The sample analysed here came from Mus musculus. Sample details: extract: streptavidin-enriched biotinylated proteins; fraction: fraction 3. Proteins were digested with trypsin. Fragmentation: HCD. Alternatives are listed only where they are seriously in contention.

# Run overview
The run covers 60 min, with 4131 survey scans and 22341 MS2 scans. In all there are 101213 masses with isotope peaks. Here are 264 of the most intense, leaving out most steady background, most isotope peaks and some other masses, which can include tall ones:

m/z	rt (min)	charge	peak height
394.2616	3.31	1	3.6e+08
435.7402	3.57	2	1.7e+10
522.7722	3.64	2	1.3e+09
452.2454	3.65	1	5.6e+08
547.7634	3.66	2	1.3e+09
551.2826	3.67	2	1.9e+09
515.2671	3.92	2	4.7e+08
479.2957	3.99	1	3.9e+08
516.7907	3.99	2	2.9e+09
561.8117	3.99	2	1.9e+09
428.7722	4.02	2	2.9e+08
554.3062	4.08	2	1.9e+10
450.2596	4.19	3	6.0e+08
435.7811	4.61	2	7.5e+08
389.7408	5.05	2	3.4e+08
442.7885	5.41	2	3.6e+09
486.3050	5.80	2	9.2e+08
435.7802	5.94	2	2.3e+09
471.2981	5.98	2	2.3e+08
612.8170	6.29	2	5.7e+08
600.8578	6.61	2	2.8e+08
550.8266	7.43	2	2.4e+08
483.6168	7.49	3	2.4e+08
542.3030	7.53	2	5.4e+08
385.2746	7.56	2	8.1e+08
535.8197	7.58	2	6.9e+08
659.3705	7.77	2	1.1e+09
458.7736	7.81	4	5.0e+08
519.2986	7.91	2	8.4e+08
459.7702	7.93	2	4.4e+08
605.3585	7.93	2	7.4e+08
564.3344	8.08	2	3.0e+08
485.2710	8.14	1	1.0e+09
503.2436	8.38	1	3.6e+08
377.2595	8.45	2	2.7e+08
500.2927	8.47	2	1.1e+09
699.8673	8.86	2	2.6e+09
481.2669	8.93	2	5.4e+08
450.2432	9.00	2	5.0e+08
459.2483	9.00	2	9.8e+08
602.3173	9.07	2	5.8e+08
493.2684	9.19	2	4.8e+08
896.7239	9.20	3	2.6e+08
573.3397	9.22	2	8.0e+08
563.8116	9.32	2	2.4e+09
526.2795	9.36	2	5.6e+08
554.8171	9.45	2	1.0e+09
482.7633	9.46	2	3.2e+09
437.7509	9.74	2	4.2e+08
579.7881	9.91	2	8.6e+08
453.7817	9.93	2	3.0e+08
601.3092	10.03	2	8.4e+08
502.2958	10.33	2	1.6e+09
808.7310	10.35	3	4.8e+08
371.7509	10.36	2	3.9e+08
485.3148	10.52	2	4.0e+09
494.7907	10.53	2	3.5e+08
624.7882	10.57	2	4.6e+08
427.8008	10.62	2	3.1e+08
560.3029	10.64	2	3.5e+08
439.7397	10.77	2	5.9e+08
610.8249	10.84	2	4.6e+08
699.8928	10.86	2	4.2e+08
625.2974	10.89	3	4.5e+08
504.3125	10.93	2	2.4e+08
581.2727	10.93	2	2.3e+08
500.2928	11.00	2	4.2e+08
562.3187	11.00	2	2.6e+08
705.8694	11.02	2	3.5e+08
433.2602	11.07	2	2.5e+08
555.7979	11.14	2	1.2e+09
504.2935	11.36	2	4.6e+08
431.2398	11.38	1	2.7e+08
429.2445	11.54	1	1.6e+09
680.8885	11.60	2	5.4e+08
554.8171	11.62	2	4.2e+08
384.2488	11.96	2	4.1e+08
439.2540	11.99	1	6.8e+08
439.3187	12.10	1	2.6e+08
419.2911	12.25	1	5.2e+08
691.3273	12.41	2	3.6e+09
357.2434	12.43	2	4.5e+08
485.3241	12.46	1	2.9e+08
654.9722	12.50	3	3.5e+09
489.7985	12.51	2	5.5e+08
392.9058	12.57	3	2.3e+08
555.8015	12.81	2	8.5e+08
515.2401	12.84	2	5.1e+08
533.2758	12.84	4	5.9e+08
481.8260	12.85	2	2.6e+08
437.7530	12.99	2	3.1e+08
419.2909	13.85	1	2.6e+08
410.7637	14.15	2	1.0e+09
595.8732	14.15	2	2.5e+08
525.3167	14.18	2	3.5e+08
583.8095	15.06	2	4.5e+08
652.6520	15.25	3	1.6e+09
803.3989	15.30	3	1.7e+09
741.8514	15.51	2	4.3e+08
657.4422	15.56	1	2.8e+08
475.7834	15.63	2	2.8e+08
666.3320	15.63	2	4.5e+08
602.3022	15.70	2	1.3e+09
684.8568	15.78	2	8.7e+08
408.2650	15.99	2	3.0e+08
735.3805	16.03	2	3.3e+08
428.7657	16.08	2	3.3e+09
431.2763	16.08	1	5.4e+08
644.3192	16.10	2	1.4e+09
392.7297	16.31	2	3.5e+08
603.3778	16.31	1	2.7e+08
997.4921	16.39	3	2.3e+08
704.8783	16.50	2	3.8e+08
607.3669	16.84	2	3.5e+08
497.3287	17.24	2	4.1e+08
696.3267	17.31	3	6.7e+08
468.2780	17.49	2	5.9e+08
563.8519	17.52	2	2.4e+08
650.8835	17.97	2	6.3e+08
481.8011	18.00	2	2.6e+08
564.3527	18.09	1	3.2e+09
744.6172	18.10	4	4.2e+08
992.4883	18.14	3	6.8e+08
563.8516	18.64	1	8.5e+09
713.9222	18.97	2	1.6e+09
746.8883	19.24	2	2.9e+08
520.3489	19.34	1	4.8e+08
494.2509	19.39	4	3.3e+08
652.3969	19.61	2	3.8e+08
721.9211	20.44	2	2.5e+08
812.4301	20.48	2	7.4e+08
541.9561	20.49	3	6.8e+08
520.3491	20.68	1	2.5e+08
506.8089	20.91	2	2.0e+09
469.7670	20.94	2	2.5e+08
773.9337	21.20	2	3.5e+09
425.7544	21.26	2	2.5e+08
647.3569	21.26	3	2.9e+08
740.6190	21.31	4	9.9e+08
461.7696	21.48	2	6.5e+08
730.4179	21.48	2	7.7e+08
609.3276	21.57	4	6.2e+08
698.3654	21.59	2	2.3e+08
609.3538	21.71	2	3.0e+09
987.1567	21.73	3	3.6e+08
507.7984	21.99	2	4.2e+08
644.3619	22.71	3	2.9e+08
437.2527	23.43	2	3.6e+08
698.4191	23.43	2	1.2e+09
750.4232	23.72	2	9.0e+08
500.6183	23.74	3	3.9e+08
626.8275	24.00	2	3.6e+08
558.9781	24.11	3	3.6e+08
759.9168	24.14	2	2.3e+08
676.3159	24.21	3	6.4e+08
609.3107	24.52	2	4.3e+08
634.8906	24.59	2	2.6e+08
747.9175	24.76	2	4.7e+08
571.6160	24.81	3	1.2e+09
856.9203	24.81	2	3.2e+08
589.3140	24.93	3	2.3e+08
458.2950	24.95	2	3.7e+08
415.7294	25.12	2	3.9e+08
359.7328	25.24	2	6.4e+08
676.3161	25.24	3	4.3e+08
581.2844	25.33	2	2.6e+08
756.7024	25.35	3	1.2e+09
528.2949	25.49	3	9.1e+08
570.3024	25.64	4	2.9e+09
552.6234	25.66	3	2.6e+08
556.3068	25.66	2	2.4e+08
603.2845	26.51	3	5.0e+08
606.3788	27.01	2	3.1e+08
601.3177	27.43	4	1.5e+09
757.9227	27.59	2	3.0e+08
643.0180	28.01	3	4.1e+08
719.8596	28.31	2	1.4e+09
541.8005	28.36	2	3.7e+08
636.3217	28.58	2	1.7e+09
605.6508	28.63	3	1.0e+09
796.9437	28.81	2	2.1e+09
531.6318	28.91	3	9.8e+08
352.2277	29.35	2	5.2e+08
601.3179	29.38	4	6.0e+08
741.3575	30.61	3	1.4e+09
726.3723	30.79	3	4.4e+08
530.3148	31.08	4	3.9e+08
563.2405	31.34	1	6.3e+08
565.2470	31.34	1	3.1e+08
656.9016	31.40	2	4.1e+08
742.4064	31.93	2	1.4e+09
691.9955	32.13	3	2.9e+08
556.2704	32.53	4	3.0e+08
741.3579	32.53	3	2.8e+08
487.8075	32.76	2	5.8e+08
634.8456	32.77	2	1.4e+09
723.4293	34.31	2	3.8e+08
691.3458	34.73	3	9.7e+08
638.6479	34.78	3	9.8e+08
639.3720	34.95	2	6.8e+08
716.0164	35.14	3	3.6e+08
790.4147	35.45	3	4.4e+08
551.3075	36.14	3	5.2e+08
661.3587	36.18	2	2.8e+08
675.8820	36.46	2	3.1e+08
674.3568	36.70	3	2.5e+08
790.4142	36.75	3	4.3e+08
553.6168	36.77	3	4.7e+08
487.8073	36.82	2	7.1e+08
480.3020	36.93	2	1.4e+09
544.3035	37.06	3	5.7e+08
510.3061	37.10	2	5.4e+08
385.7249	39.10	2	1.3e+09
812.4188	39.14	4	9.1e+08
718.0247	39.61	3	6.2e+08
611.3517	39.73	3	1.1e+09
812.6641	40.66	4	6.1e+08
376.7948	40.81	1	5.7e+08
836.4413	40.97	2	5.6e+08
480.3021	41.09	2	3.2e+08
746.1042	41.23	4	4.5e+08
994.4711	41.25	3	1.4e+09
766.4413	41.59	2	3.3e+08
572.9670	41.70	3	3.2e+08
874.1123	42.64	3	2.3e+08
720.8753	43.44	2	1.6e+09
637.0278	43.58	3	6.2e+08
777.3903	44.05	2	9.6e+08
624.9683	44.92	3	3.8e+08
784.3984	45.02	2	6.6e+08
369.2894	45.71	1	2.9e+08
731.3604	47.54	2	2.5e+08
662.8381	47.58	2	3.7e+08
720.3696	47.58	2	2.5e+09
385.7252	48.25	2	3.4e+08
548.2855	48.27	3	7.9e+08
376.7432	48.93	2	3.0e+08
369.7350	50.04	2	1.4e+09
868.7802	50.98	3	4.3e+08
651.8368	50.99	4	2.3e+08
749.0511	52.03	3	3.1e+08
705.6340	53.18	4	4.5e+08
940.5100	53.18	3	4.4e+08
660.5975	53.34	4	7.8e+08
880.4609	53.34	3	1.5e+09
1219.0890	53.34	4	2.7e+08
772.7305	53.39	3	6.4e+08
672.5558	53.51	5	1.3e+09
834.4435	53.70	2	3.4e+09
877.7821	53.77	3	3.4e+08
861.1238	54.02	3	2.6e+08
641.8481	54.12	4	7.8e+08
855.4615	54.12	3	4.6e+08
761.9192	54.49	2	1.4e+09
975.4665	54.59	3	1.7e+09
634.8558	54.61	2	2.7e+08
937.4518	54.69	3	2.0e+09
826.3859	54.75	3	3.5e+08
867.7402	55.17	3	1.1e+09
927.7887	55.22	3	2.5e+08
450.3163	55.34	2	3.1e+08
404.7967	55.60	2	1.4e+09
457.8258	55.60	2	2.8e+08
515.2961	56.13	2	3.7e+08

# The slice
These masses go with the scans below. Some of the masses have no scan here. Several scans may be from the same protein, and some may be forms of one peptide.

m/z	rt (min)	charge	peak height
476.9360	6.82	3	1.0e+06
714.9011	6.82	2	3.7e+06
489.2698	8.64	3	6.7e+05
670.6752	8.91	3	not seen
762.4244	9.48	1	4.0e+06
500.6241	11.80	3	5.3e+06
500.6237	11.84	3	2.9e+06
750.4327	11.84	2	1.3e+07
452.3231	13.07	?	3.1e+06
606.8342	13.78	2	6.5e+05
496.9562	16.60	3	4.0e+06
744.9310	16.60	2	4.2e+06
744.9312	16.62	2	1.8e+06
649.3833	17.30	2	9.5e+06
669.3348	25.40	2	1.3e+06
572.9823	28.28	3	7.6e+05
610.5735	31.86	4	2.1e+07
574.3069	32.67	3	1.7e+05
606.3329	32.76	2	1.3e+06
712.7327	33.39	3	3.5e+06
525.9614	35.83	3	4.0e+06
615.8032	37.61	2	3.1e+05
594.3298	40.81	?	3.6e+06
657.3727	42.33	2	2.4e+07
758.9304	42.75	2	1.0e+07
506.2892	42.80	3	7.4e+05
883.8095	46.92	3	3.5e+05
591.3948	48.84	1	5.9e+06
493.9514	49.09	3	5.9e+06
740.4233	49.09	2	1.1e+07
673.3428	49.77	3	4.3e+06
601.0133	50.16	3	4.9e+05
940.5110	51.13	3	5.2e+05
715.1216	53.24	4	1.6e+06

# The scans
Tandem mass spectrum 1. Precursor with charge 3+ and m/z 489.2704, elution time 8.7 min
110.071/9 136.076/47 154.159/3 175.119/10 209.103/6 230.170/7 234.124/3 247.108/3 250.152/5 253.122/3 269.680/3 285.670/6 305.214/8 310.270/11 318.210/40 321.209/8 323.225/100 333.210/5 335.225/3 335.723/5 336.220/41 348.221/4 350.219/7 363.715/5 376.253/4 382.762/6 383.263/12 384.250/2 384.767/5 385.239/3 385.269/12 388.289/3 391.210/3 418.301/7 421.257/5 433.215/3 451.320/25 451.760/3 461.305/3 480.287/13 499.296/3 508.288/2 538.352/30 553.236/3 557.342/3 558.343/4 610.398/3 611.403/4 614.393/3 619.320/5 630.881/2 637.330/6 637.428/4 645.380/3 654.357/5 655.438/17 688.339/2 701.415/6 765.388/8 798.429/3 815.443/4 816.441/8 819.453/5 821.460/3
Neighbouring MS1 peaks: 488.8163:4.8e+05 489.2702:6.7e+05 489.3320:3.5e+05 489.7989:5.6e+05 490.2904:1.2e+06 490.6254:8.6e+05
Suggested sequence: LVHASEQYSK(tmtpro) (confidence 0.99)
Labelled peaks:
- 110.071: Imm-H
- 136.076: Imm-Y
- 269.680: y2++
- 305.214: intact tag
- 350.219: b3
- 421.257: b4
- 451.320: y1
- 508.288: b5
- 538.352: y2
- 619.320: b6-H2O
- 637.330: b6
- 701.415: y3
- 765.388: b7

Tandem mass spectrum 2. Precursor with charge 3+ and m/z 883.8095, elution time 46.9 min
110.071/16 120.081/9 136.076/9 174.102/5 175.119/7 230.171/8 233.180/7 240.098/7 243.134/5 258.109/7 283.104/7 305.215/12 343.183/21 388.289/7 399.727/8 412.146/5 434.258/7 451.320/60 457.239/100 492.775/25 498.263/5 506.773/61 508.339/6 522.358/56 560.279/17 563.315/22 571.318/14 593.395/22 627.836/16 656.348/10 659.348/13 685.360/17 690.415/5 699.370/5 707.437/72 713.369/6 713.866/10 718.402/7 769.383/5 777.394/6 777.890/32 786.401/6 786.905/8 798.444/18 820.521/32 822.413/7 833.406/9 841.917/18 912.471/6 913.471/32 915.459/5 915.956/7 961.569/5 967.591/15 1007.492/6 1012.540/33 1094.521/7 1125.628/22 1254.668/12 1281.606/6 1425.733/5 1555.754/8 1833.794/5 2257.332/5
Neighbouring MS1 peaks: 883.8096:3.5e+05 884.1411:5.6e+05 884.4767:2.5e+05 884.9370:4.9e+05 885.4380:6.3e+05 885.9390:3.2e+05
Suggested sequence: (tmtpro)-EHNIDVLEGNEQFINAAK(tmtpro) (confidence 0.99)
Labelled peaks:
- 110.071: Imm-H
- 120.081: Imm-F
- 240.098: internal-EQ-H2O
- 243.134: internal-LE
- 258.109: internal-EQ
- 305.215: intact tag
- 343.183: b3++
- 399.727: b4++
- 434.258: b1
- 451.320: y1
- 457.239: b5++
- 498.263: b6-NH3++
- 506.773: b6++
- 522.358: y2
- 563.315: b7++
- 571.318: b2
- 593.395: y3
- 627.836: b8++
- 656.348: b9++
- 685.360: b3
- 690.415: y4-NH3
- 707.437: y4
- 713.369: b10++
- 713.866: b10++ isotope
- 769.383: b11-NH3++
- 777.890: b11++
- 798.444: b4
- 820.521: y5
- 833.406: b12-NH3++
- 841.917: b12++
- 913.471: b5
- 915.459: b13++
- 915.956: b13++ isotope
- 967.591: y6
- 1012.540: b6
- 1125.628: b7
- 1254.668: b8
- 1425.733: b10

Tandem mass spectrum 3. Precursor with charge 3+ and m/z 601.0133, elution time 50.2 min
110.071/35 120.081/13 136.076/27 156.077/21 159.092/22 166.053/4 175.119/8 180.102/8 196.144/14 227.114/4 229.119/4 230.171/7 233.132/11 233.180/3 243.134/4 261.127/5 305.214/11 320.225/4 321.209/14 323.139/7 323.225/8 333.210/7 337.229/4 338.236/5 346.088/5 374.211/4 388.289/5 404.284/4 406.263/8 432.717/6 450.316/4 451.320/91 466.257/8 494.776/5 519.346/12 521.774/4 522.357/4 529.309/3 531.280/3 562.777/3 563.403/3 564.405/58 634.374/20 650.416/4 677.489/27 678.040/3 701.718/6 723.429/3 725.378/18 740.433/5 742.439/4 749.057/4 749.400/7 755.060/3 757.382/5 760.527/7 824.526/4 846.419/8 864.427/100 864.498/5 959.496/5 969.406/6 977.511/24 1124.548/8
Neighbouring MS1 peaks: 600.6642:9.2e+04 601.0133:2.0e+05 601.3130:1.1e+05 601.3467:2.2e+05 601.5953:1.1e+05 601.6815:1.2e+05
Suggested sequence: (tmtpro)-TLDN(deam)DIM(ox)LIK(tmtpro) (confidence 0.99)
Labelled peaks:
- 229.119: internal-LD
- 233.132: internal-IM(ox)-CO
- 261.127: internal-IM(ox)
- 305.214: intact tag
- 346.088: internal-DN(deam)D
- 374.211: internal-IM(ox)L
- 406.263: b1
- 451.320: y1
- 519.346: b2
- 564.405: y2
- 634.374: b3
- 677.489: y3
- 749.400: b4
- 760.527: y4-CH4SO
- 824.526: y4
- 846.419: b5-H2O
- 864.427: b5
- 959.496: b6-H2O
- 977.511: b6
- 1124.548: b7

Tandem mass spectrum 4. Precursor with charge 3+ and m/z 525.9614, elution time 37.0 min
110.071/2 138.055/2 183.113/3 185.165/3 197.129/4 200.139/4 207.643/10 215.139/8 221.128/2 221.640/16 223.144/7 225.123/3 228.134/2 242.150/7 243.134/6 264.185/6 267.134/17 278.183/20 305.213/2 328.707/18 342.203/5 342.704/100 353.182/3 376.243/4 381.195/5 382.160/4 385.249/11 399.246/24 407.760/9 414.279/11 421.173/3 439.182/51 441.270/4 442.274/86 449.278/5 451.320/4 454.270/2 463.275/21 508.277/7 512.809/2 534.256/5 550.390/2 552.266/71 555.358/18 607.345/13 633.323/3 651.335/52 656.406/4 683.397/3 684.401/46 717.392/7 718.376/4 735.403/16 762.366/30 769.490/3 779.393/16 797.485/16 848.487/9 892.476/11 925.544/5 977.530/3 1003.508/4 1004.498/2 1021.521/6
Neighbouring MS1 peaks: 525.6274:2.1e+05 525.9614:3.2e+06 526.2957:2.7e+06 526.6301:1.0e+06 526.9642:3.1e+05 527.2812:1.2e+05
Suggested sequence: unidentified

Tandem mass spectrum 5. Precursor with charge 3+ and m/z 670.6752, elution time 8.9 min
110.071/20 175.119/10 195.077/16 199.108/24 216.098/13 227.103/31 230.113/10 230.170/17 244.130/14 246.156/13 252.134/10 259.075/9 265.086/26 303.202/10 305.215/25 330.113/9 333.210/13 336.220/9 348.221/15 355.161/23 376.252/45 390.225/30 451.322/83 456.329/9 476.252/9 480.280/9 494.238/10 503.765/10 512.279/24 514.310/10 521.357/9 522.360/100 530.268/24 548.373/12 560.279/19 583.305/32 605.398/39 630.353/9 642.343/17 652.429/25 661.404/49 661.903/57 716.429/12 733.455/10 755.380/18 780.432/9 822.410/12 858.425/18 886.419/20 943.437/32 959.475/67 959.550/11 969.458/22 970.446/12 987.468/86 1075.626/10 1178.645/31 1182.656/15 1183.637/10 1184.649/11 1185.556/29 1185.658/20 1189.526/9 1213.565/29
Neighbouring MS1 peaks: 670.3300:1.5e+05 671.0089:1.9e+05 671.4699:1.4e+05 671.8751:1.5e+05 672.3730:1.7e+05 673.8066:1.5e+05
Suggested sequence: TNGTRPQMTPEQM(ox)AK(tmtpro) (confidence 0.98)
Labelled peaks:
- 216.098: b2
- 305.215: intact tag
- 355.161: internal-PEQ
- 451.322: y1
- 480.280: y6-CH4SO++
- 494.238: b9++
- 503.765: y6-NH3++
- 512.279: y6++
- 522.360: y2
- 530.268: b5
- 605.398: y3-CH4SO
- 733.455: y4-CH4SO
- 755.380: b7
- 780.432: y4-NH3
- 858.425: a8
- 886.419: b8
- 959.475: a9
- 959.550: y6-CH4SO
- 969.458: b9-H2O
- 970.446: b9-NH3
- 987.468: b9
- 1213.565: b11

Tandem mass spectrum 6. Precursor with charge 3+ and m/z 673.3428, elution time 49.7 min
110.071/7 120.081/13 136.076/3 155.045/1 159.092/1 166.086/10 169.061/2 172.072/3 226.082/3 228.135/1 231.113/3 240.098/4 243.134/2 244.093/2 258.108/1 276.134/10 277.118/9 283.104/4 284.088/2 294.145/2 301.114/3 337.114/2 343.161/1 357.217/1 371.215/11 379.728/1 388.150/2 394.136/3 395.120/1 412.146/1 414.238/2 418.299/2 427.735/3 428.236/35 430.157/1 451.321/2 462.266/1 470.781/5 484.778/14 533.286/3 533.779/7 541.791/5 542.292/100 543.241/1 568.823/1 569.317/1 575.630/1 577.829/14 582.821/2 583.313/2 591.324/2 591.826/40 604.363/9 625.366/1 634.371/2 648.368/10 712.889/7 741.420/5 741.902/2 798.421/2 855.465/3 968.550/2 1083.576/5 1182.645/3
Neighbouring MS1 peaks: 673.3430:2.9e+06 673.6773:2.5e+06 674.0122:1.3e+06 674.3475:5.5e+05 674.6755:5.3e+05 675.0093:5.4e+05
Suggested sequence: (tmtpro)-LGEHNIDVLEGNEQF (confidence 0.99)
Labelled peaks:
- 110.071: Imm-H
- 120.081: Imm-F
- 166.086: y1
- 172.072: internal-GN
- 226.082: internal-NE-H2O
- 228.135: internal-NI
- 240.098: internal-EQ-H2O
- 243.134: internal-LE
- 244.093: internal-NE
- 258.108: internal-EQ
- 276.134: y2-H2O
- 277.118: y2-NH3
- 283.104: internal-EGN-H2O
- 294.145: y2
- 301.114: internal-EGN
- 343.161: internal-NID
- 371.215: b4++
- 418.299: b1
- 428.236: b5++
- 430.157: internal-EGNE
- 484.778: b6++
- 533.286: b7-H2O++
- 533.779: b7-NH3++
- 542.292: b7++
- 582.821: b8-H2O++
- 583.313: b8-NH3++
- 591.826: b8++
- 604.363: b3
- 648.368: b9++
- 712.889: b10++
- 741.420: b4
- 798.421: b12++
- 855.465: b5
- 968.550: b6
- 1083.576: b7
- 1182.645: b8

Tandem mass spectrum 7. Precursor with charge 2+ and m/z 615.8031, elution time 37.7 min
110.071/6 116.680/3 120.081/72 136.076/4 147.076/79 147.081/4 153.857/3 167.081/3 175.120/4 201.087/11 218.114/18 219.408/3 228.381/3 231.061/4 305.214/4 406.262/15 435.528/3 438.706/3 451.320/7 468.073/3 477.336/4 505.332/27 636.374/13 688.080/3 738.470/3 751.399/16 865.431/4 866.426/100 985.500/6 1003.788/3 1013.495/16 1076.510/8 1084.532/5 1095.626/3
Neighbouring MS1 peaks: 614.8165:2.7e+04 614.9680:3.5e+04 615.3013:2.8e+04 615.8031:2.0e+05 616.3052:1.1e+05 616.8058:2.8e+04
Suggested sequence: (tmtpro)-TVMDDFAQ (confidence 0.99)
Labelled peaks:
- 120.081: Imm-F
- 147.076: y1
- 201.087: y2-NH3
- 218.114: y2
- 231.061: internal-DD
- 305.214: intact tag
- 406.262: b1
- 477.336: a2
- 505.332: b2
- 636.374: b3
- 751.399: b4
- 866.426: b5
- 985.500: a6
- 1013.495: b6
- 1084.532: b7

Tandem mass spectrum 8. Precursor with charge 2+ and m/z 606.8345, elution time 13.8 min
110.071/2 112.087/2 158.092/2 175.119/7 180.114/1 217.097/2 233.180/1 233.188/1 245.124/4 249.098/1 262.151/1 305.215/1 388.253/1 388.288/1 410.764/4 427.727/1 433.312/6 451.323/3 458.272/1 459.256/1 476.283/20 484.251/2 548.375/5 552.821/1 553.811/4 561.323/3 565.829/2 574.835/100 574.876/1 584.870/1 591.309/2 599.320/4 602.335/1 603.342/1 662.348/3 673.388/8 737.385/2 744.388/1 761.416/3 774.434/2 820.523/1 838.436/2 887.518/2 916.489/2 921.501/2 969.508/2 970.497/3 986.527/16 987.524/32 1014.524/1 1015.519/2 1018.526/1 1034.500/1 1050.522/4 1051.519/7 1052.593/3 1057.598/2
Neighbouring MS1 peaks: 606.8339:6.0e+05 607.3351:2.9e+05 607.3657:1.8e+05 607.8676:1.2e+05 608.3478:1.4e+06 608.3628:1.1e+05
Suggested sequence: (tmtpro)-M(ox)VADTISR (confidence 0.99)
Labelled peaks:
- 112.087: Imm-R-NH3
- 158.092: y1-NH3
- 175.119: y1
- 245.124: y2-NH3
- 262.151: y2
- 305.215: intact tag
- 458.272: y4-H2O
- 459.256: y4-NH3
- 476.283: y4
- 574.835: precursor-CH4SO++
- 591.309: y5
- 662.348: y6
- 673.388: b4-CH4SO
- 737.385: b4
- 744.388: y7-NH3
- 761.416: y7
- 774.434: b5-CH4SO
- 838.436: b5
- 887.518: b6-CH4SO

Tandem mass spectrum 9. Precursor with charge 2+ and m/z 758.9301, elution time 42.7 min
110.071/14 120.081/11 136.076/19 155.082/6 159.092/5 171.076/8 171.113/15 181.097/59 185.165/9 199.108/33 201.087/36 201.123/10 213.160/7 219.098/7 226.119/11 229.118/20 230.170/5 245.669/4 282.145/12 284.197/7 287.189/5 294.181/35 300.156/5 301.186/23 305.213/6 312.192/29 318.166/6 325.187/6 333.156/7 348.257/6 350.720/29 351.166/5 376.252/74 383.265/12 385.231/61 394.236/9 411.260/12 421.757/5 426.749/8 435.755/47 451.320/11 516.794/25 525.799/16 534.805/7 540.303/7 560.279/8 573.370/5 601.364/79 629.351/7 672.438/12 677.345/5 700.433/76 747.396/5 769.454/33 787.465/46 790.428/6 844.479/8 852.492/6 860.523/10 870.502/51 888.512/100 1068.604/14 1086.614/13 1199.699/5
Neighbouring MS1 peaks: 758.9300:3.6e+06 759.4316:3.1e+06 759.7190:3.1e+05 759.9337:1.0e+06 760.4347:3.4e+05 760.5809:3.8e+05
Suggested sequence: (tmtpro)-APQVSTPTLVEA (confidence 0.99)
Labelled peaks:
- 171.113: internal-TP-CO
- 181.097: internal-TP-H2O
- 185.165: internal-LV-CO
- 199.108: internal-TP
- 201.087: y2-H2O
- 201.123: internal-VE-CO
- 213.160: internal-LV
- 219.098: y2
- 226.119: internal-PQ
- 229.118: internal-VE
- 294.181: internal-PTL-H2O
- 300.156: y3-H2O
- 305.213: intact tag
- 312.192: internal-PTL
- 318.166: y3
- 325.187: internal-PQV
- 348.257: a1
- 376.252: b1
- 411.260: internal-PTLV
- 540.303: internal-PTLVE
- 573.370: a3
- 601.364: b3
- 629.351: y6
- 672.438: a4
- 700.433: b4
- 769.454: b5-H2O
- 787.465: b5
- 860.523: a6
- 870.502: b6-H2O
- 888.512: b6
- 1068.604: b8-H2O
- 1086.614: b8
- 1199.699: b9

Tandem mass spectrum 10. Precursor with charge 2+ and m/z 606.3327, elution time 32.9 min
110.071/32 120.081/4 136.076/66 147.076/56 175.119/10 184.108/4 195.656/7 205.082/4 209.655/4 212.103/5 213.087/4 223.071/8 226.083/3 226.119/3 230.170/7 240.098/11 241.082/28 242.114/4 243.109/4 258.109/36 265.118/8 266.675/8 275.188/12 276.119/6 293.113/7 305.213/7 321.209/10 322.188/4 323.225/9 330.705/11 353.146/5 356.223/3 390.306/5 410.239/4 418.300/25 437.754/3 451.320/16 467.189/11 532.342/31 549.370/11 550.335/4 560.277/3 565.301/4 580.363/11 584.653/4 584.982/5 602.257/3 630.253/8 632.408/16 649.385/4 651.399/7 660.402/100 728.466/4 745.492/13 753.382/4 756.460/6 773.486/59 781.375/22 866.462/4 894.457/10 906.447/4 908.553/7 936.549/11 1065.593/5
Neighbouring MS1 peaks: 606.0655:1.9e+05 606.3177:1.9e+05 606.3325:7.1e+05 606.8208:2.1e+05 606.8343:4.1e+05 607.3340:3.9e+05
Suggested sequence: (tmtpro)-INQLYEQ (confidence 0.98)
Labelled peaks:
- 136.076: Imm-Y
- 147.076: y1
- 243.109: internal-NQ
- 258.109: y2-H2O
- 265.118: internal-YE-CO
- 276.119: y2
- 293.113: internal-YE
- 305.213: intact tag
- 390.306: a1
- 418.300: b1
- 532.342: b2
- 632.408: a3
- 660.402: b3
- 745.492: a4
- 756.460: b4-NH3
- 773.486: b4
- 908.553: a5
- 936.549: b5
- 1065.593: b6

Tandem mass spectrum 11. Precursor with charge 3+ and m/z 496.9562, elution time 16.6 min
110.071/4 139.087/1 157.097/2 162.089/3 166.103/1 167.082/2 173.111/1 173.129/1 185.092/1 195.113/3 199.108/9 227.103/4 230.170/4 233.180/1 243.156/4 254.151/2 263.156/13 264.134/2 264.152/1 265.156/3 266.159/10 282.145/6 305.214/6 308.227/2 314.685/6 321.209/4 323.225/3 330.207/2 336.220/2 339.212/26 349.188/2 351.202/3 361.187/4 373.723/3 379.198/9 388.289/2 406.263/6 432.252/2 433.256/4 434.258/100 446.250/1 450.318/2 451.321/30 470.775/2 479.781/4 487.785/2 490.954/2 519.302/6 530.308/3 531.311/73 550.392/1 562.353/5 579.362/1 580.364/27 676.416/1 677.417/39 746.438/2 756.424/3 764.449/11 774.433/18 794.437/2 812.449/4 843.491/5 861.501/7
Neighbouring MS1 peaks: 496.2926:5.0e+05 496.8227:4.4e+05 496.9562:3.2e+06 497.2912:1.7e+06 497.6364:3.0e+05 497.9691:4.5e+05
Suggested sequence: (tmtpro)-EPPPSPEK(tmtpro) (confidence 0.99)
Labelled peaks:
- 157.097: internal-PS-CO
- 167.082: internal-PS-H2O
- 185.092: internal-PS
- 195.113: internal-PP
- 199.108: internal-PE-CO
- 227.103: internal-PE
- 264.134: internal-PPS-H2O
- 282.145: internal-PPS
- 305.214: intact tag
- 330.207: y3-H2O++
- 339.212: y3++
- 373.723: y4-H2O++
- 379.198: internal-PPPS
- 406.263: a1
- 434.258: b1
- 451.321: y1
- 470.775: y6-H2O++
- 479.781: y6++
- 490.954: precursor-H2O+++
- 519.302: y7-H2O++
- 531.311: b2
- 562.353: y2-H2O
- 580.364: y2
- 677.417: y3
- 746.438: y4-H2O
- 764.449: y4
- 794.437: b5-H2O
- 812.449: b5
- 843.491: y5-H2O
- 861.501: y5

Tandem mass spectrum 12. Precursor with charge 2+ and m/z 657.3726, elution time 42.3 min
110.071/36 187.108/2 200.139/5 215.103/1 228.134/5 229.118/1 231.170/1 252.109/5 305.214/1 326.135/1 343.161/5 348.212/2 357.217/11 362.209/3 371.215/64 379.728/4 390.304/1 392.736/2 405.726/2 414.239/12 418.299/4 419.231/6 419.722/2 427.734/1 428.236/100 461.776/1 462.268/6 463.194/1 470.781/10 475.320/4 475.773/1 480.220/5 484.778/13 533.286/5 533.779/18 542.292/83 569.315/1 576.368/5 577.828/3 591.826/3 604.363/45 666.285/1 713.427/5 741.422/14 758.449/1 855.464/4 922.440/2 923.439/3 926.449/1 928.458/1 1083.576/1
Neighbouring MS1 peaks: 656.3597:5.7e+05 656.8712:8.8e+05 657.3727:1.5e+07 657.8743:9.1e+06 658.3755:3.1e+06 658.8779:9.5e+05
Compared with scan 6, this peptide measures about 704.28 Da lighter. The peaks in common include scan 6's b4, b4++, b5, b5++, b6++, b7, b7++ and b8++.
Suggested sequence: (tmtpro)-LGEHNIDVL (confidence 0.99)
Labelled peaks:
- 110.071: Imm-H
- 187.108: internal-DV-CO
- 200.139: internal-NI-CO
- 215.103: internal-DV
- 228.134: internal-NI
- 229.118: internal-ID
- 231.170: y2
- 252.109: internal-HN
- 305.214: intact tag
- 343.161: internal-NID
- 362.209: b4-H2O++
- 371.215: b4++
- 390.304: a1
- 418.299: b1
- 419.231: b5-H2O++
- 419.722: b5-NH3++
- 428.236: b5++
- 475.320: b2
- 475.773: b6-H2O++
- 480.220: internal-HNID
- 484.778: b6++
- 533.286: b7-H2O++
- 533.779: b7-NH3++
- 542.292: b7++
- 576.368: a3
- 591.826: b8++
- 604.363: b3
- 713.427: a4
- 741.422: b4
- 855.464: b5
- 1083.576: b7

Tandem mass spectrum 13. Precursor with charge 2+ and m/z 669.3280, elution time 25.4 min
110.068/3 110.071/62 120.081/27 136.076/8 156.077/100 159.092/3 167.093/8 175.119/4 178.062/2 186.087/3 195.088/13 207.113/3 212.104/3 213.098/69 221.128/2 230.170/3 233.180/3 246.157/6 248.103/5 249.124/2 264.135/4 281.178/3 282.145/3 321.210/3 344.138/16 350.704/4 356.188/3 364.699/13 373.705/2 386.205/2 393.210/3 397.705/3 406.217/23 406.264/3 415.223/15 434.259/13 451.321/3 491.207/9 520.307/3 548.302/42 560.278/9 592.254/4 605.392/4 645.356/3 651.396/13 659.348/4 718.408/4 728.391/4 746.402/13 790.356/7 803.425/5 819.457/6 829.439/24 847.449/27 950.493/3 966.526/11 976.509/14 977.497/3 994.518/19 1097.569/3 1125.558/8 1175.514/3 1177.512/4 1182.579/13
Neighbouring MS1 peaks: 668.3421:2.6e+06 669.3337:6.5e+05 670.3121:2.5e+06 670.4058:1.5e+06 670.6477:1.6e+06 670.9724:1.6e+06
Suggested sequence: (tmtpro)-ENPTTFMGH (confidence 0.99)
Labelled peaks:
- 110.071: Imm-H
- 120.081: Imm-F
- 156.077: y1
- 195.088: y2-H2O
- 212.104: internal-NP
- 213.098: y2
- 221.128: internal-TF-CO
- 249.124: internal-TF
- 344.138: y3
- 406.264: a1
- 434.259: b1
- 491.207: y4
- 520.307: a2
- 548.302: b2
- 592.254: y5
- 645.356: b3
- 718.408: a4
- 728.391: b4-H2O
- 746.402: b4
- 790.356: y7
- 819.457: a5
- 829.439: b5-H2O
- 847.449: b5
- 966.526: a6
- 976.509: b6-H2O
- 977.497: b6-NH3
- 994.518: b6
- 1097.569: a7
- 1125.558: b7
- 1182.579: b8

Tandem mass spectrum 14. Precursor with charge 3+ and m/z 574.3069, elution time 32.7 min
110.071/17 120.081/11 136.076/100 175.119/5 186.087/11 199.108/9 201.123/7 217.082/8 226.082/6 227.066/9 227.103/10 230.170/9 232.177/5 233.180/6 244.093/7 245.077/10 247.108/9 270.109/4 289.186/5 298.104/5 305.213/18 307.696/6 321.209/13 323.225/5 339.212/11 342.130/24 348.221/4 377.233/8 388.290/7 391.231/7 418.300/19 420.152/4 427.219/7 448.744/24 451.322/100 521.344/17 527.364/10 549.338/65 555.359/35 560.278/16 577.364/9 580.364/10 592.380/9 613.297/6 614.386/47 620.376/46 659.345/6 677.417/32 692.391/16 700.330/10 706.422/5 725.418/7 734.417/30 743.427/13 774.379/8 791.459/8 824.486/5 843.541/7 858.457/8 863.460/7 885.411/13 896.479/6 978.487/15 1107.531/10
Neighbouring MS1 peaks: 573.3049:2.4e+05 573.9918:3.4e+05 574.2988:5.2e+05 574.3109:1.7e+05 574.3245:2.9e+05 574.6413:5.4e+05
Suggested sequence: (tmtpro)-PFANEDEYK(tmtpro) (confidence 0.99)
Labelled peaks:
- 120.081: Imm-F
- 136.076: Imm-Y
- 186.087: internal-AN
- 217.082: internal-ED-CO
- 226.082: internal-NE-H2O
- 227.066: internal-ED-H2O
- 244.093: internal-NE
- 245.077: internal-ED
- 305.213: intact tag
- 307.696: y2++
- 451.322: y1
- 521.344: a2
- 549.338: b2
- 592.380: a3
- 614.386: y2
- 620.376: b3
- 706.422: a4
- 725.418: y3-H2O
- 734.417: b4
- 743.427: y3
- 858.457: y4
- 863.460: b5
- 978.487: b6
- 1107.531: b7

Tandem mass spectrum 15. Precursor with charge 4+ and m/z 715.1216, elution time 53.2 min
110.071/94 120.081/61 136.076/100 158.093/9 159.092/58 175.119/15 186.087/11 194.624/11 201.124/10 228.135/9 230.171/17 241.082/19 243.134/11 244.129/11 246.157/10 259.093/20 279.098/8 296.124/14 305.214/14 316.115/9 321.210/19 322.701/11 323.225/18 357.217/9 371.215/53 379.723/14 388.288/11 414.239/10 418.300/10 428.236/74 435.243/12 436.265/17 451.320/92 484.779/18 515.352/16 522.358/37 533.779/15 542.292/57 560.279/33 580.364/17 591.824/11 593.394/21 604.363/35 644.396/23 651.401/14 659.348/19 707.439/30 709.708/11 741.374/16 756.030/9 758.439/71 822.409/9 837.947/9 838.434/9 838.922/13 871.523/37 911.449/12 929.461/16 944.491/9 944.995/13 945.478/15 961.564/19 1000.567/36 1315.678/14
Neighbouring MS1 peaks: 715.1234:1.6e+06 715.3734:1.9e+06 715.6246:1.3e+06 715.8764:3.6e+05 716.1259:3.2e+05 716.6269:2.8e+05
Against scan 2, the neutral mass is about 208.05 Da heavier. Recurring here: scan 2's y1, y2, y3 and y4.
Suggested sequence: (tmtpro)-LGEHNIDVLEGNEQFINAAK(tmtpro) plus a calcium ion in place of two protons (+37.947 Da), site not determined (confidence 0.90)
Labelled peaks:
- 110.071: Imm-H
- 120.081: Imm-F
- 158.093: internal-NA-CO
- 186.087: internal-NA
- 228.135: internal-NI
- 243.134: internal-LE
- 305.214: intact tag
- 371.215: b4++
- 418.300: b1
- 428.236: b5++
- 451.320: y1
- 484.779: b6++
- 522.358: y2
- 533.779: b7-NH3++
- 542.292: b7++
- 591.824: b8++
- 593.394: y3
- 604.363: b3
- 707.439: y4

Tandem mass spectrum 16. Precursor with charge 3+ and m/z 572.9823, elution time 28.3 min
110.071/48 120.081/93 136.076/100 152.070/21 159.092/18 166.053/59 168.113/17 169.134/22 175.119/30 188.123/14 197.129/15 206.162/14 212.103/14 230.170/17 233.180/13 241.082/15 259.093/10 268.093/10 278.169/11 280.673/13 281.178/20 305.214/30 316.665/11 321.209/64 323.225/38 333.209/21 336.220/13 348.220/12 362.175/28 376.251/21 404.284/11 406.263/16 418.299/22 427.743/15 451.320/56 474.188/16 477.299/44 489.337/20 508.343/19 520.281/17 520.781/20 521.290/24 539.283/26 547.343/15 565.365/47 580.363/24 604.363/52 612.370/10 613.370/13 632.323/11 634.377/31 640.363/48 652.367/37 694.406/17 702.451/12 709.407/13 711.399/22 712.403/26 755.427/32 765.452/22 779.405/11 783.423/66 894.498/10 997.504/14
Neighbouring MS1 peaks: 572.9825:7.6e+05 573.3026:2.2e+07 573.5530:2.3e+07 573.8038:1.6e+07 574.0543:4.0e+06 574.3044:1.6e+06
Suggested sequence: (tmtpro)-M(ox)SLIEEEGGK(tmtpro) (confidence 0.90)
Labelled peaks:
- 305.214: intact tag
- 451.320: y1
- 508.343: y2
- 539.283: b2
- 565.365: y3
- 652.367: b3
- 694.406: y4
- 765.452: b4
- 894.498: b5

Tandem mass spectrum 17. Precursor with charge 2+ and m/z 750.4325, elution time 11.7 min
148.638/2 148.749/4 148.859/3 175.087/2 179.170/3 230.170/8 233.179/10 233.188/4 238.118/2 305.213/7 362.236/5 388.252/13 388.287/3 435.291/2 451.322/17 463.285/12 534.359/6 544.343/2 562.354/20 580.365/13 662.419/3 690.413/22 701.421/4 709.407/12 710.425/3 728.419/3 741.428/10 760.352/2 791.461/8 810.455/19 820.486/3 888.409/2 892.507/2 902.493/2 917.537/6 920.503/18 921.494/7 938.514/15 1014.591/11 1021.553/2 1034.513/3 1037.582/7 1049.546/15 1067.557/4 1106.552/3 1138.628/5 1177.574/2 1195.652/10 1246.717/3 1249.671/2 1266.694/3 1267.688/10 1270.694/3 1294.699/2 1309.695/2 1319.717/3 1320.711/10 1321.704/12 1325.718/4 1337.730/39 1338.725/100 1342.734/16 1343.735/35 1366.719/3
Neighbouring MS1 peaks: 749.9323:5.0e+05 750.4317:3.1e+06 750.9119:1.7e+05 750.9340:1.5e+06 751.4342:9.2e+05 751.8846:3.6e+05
Suggested sequence: (tmtpro)-GTVQTEEK(tmtpro) (confidence 0.99)
Labelled peaks:
- 305.213: intact tag
- 362.236: b1
- 435.291: a2
- 451.322: y1
- 463.285: b2
- 534.359: a3
- 544.343: b3-H2O
- 562.354: b3
- 580.365: y2
- 662.419: a4
- 690.413: b4
- 709.407: y3
- 741.428: precursor-H2O++
- 791.461: b5
- 810.455: y4
- 892.507: a6
- 902.493: b6-H2O
- 920.503: b6
- 921.494: y5-NH3
- 938.514: y5
- 1021.553: a7
- 1037.582: y6
- 1049.546: b7
- 1138.628: y7

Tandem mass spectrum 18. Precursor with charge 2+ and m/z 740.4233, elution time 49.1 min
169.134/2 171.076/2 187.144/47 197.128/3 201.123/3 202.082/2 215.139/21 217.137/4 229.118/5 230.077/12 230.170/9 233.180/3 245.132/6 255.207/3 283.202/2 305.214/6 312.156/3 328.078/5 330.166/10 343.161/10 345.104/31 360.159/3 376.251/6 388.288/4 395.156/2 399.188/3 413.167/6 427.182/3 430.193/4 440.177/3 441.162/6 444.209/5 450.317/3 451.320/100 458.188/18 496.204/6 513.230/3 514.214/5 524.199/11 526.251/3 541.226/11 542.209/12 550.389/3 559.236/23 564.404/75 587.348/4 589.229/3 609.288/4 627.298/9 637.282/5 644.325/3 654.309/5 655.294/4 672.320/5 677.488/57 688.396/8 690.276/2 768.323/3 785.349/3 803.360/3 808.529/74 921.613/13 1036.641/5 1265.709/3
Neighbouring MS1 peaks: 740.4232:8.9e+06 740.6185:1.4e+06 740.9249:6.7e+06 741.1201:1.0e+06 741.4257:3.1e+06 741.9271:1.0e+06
Compared with scan 3, the neutral mass is about 321.19 Da lighter. Shared peaks include scan 3's y1, y2 and y3. Moved by the same mass: scan 3's b7 to 803.360.
Suggested sequence: TLDNDIMLIK(tmtpro) (confidence 0.99)
Labelled peaks:
- 187.144: a2
- 197.128: b2-H2O
- 201.123: internal-LD-CO
- 202.082: internal-DN-CO
- 215.139: b2
- 217.137: internal-IM-CO
- 229.118: internal-LD
- 230.077: internal-DN
- 245.132: internal-IM
- 305.214: intact tag
- 312.156: b3-H2O
- 330.166: b3
- 343.161: internal-LDN
- 345.104: internal-DND
- 360.159: internal-DIM
- 427.182: b4-NH3
- 444.209: b4
- 451.320: y1
- 458.188: internal-LDND
- 541.226: b5-H2O
- 542.209: b5-NH3
- 559.236: b5
- 564.404: y2
- 644.325: a6
- 654.309: b6-H2O
- 655.294: b6-NH3
- 672.320: b6
- 677.488: y3
- 785.349: b7-H2O
- 803.360: b7
- 808.529: y4
- 921.613: y5
- 1036.641: y6
- 1265.709: y8

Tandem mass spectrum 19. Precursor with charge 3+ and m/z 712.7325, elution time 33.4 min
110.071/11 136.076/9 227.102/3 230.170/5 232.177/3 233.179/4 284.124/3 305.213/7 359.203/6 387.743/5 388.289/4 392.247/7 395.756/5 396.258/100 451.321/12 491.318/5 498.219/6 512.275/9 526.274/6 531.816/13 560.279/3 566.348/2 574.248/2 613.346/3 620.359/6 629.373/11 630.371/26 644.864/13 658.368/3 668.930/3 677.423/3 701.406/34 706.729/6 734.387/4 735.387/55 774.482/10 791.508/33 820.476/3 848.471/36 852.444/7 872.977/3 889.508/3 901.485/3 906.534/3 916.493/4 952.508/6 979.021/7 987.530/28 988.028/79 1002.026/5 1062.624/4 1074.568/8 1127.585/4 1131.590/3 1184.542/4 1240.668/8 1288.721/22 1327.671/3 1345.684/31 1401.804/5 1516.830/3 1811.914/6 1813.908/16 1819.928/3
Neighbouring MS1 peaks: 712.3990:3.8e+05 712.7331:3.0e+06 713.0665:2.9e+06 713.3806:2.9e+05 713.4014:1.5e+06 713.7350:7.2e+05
Suggested sequence: (tmtpro)-SVEDLPEGVDPSRK(tmtpro) (confidence 0.99)
Labelled peaks:
- 227.102: internal-PE
- 284.124: internal-PEG
- 305.213: intact tag
- 387.743: y4-NH3++
- 392.247: b1
- 396.258: y4++
- 451.321: y1
- 491.318: b2
- 498.219: internal-PEGVD
- 531.816: y7++
- 620.359: b3
- 644.864: y9++
- 677.423: y3-NH3
- 701.406: y10++
- 706.729: precursor-H2O+++
- 735.387: b4
- 774.482: y4-NH3
- 791.508: y4
- 820.476: a5
- 848.471: b5
- 872.977: y13++
- 889.508: y5-NH3
- 906.534: y5
- 1062.624: y7
- 1074.568: b7
- 1131.590: b8
- 1288.721: y9
- 1327.671: b10-H2O
- 1345.684: b10
- 1401.804: y10
- 1516.830: y11

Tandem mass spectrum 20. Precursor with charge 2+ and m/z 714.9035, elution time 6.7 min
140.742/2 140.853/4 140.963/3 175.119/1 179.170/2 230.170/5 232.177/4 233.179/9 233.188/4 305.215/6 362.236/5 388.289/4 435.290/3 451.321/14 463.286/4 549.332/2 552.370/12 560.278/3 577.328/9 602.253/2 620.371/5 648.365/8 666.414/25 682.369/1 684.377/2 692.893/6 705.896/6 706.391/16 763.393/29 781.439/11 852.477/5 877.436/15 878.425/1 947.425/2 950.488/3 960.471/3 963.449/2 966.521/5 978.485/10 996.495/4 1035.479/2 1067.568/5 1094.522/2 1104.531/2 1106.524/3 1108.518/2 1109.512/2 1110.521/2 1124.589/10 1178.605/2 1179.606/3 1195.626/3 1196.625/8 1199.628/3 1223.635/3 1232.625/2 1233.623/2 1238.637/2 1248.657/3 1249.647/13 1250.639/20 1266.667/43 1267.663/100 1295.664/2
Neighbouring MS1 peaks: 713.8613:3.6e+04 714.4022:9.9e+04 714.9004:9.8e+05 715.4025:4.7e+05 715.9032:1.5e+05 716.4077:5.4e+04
Suggested sequence: (tmtpro)-GTNADNTK(tmtpro) (confidence 0.99)
Labelled peaks:
- 305.215: intact tag
- 362.236: b1
- 435.290: a2
- 451.321: y1
- 463.286: b2
- 549.332: a3
- 552.370: y2
- 577.328: b3
- 620.371: a4
- 648.365: b4
- 666.414: y3
- 705.896: precursor-H2O++
- 706.391: precursor-NH3++
- 763.393: b5
- 781.439: y4
- 852.477: y5
- 877.436: b6
- 950.488: a7
- 960.471: b7-H2O
- 966.521: y6
- 978.485: b7
- 1067.568: y7

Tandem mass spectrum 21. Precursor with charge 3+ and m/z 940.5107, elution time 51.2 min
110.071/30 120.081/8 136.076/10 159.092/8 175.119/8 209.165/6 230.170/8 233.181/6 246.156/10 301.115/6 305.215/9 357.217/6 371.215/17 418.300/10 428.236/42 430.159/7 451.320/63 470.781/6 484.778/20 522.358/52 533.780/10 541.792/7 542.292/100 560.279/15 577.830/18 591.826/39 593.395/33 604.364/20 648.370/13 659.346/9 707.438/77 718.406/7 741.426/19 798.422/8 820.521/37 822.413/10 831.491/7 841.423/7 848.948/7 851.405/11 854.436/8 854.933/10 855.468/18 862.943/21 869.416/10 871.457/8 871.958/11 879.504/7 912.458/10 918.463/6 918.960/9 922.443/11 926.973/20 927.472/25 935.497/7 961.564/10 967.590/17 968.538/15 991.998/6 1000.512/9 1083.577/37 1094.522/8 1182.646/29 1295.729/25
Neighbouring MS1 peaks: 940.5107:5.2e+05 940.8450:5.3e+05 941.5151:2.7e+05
Against scan 15, this peptide measures about 37.95 Da lighter. Recurring here: scan 15's b5++, b6++, b7++, b8++, y1, y2, y3 and y4.
Suggested sequence: (tmtpro)-LGEHNIDVLEGNEQFINAAK(tmtpro) (confidence 0.99)
Labelled peaks:
- 110.071: Imm-H
- 120.081: Imm-F
- 301.115: internal-EGN
- 305.215: intact tag
- 371.215: b4++
- 418.300: b1
- 428.236: b5++
- 430.159: internal-EGNE
- 451.320: y1
- 484.778: b6++
- 522.358: y2
- 533.780: b7-NH3++
- 542.292: b7++
- 591.826: b8++
- 593.395: y3
- 604.364: b3
- 648.370: b9++
- 707.438: y4
- 741.426: b4
- 798.422: b12++
- 820.521: y5
- 854.436: b13-NH3++
- 854.933: b13-NH3++ isotope
- 855.468: b5
- 862.943: b13++
- 918.463: b14-NH3++
- 918.960: b14-NH3++ isotope
- 926.973: b14++
- 927.472: b14++ isotope
- 967.590: y6
- 991.998: b15-NH3++
- 1000.512: b15++
- 1083.577: b7
- 1182.646: b8
- 1295.729: b9

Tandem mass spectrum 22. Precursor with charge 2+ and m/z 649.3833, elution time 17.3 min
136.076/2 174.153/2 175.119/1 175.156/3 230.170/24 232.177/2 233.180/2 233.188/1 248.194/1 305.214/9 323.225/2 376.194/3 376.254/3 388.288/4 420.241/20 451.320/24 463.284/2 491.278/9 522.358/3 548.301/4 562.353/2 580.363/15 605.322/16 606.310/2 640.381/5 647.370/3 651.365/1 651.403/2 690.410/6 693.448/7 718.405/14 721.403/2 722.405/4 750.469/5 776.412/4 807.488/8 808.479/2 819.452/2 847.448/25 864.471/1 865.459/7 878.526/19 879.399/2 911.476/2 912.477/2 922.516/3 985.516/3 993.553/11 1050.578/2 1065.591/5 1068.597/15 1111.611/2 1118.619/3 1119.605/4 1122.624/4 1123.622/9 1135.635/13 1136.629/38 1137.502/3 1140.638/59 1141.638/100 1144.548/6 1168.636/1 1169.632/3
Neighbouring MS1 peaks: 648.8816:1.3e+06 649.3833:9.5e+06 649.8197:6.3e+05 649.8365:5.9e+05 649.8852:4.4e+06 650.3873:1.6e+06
Suggested sequence: (tmtpro)-DAGGIEK(tmtpro) (confidence 0.99)
Labelled peaks:
- 305.214: intact tag
- 420.241: b1
- 451.320: y1
- 463.284: a2
- 491.278: b2
- 548.301: b3
- 562.353: y2-H2O
- 580.363: y2
- 605.322: b4
- 640.381: precursor-H2O++
- 690.410: a5
- 693.448: y3
- 718.405: b5
- 750.469: y4
- 807.488: y5
- 819.452: a6
- 847.448: b6
- 878.526: y6

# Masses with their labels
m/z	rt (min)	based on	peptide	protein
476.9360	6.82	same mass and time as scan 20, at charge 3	(tmtpro)-GTNADNTK(tmtpro)	Vil1
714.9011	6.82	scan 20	(tmtpro)-GTNADNTK(tmtpro)	Vil1
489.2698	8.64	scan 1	LVHASEQYSK(tmtpro)	Ctnnd2
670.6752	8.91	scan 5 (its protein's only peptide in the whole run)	TNGTRPQMTPEQM(ox)AK(tmtpro)	Myo6 (rests on one peptide)
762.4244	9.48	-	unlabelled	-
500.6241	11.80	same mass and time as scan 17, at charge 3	(tmtpro)-GTVQTEEK(tmtpro)	Map4
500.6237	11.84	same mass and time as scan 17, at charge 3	(tmtpro)-GTVQTEEK(tmtpro)	Map4
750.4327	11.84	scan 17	(tmtpro)-GTVQTEEK(tmtpro)	Map4
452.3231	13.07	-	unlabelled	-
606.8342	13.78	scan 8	(tmtpro)-M(ox)VADTISR	Vil1
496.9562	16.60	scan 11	(tmtpro)-EPPPSPEK(tmtpro)	Map4 (or a close relative)
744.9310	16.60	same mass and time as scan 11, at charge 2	(tmtpro)-EPPPSPEK(tmtpro)	Map4 (or a close relative)
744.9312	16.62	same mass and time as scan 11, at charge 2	(tmtpro)-EPPPSPEK(tmtpro)	Map4 (or a close relative)
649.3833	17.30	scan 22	(tmtpro)-DAGGIEK(tmtpro)	Ctnnd2
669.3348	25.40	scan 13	(tmtpro)-ENPTTFMGH	Alb
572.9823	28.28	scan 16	(tmtpro)-M(ox)SLIEEEGGK(tmtpro)	Pygl
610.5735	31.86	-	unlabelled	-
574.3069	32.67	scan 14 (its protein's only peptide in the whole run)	(tmtpro)-PFANEDEYK(tmtpro)	Crot (rests on one peptide)
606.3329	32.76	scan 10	(tmtpro)-INQLYEQ	Fermt2 (or a close relative)
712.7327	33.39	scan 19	(tmtpro)-SVEDLPEGVDPSRK(tmtpro)	Vil1
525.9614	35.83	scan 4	unlabelled	-
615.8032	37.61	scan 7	(tmtpro)-TVMDDFAQ	Alb
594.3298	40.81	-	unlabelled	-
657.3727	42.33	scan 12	(tmtpro)-LGEHNIDVL	Trypsin (P00761) of Sus scrofa, a contaminant
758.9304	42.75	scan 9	(tmtpro)-APQVSTPTLVEA	Alb
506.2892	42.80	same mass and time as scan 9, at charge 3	(tmtpro)-APQVSTPTLVEA	Alb
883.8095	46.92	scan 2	(tmtpro)-EHNIDVLEGNEQFINAAK(tmtpro)	Trypsin (P00761) of Sus scrofa, a contaminant
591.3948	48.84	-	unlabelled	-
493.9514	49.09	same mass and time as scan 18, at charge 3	TLDNDIMLIK(tmtpro)	Trypsin (P00761) of Sus scrofa, a contaminant
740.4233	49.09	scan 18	TLDNDIMLIK(tmtpro)	Trypsin (P00761) of Sus scrofa, a contaminant
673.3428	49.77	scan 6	(tmtpro)-LGEHNIDVLEGNEQF	Trypsin (P00761) of Sus scrofa, a contaminant
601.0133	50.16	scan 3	(tmtpro)-TLDN(deam)DIM(ox)LIK(tmtpro)	Trypsin (P00761) of Sus scrofa, a contaminant
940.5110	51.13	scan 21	(tmtpro)-LGEHNIDVLEGNEQFINAAK(tmtpro)	Trypsin (P00761) of Sus scrofa, a contaminant
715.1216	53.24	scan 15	(tmtpro)-LGEHNIDVLEGNEQFINAAK(tmtpro) with a calcium ion in place of two protons (+37.947 Da); the site is not settled	Trypsin (P00761) of Sus scrofa, a contaminant

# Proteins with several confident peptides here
- Scans 1 and 22: 2 peptides of Catenin delta-2 (Ctnnd2, O35927). These scans cover residues 362-371 and 1005-1011 of its 1247 residues.
- Scans 2, 3, 6, 12, 15, 18 and 21: 5 peptides of Trypsin (P00761, Sus scrofa), a common contaminant. These scans cover residues 58-77 and 88-97 of its 231 residues.
- Scans 7, 9 and 13: 3 peptides of Albumin (Alb, P07724). These scans cover residues 153-161, 439-450 and 570-577 of its 608 residues.
- Scans 8, 19 and 20: 3 peptides of Villin-1 (Vil1, Q62468). These scans cover residues 522-529, 572-579 and 776-789 of its 827 residues.
- Scans 11 and 17: 2 peptides of Microtubule-associated protein 4 (Map4, P27546). These scans cover residues 567-574 and 663-670 of its 1125 residues. 1 of the peptides could also come from a close relative.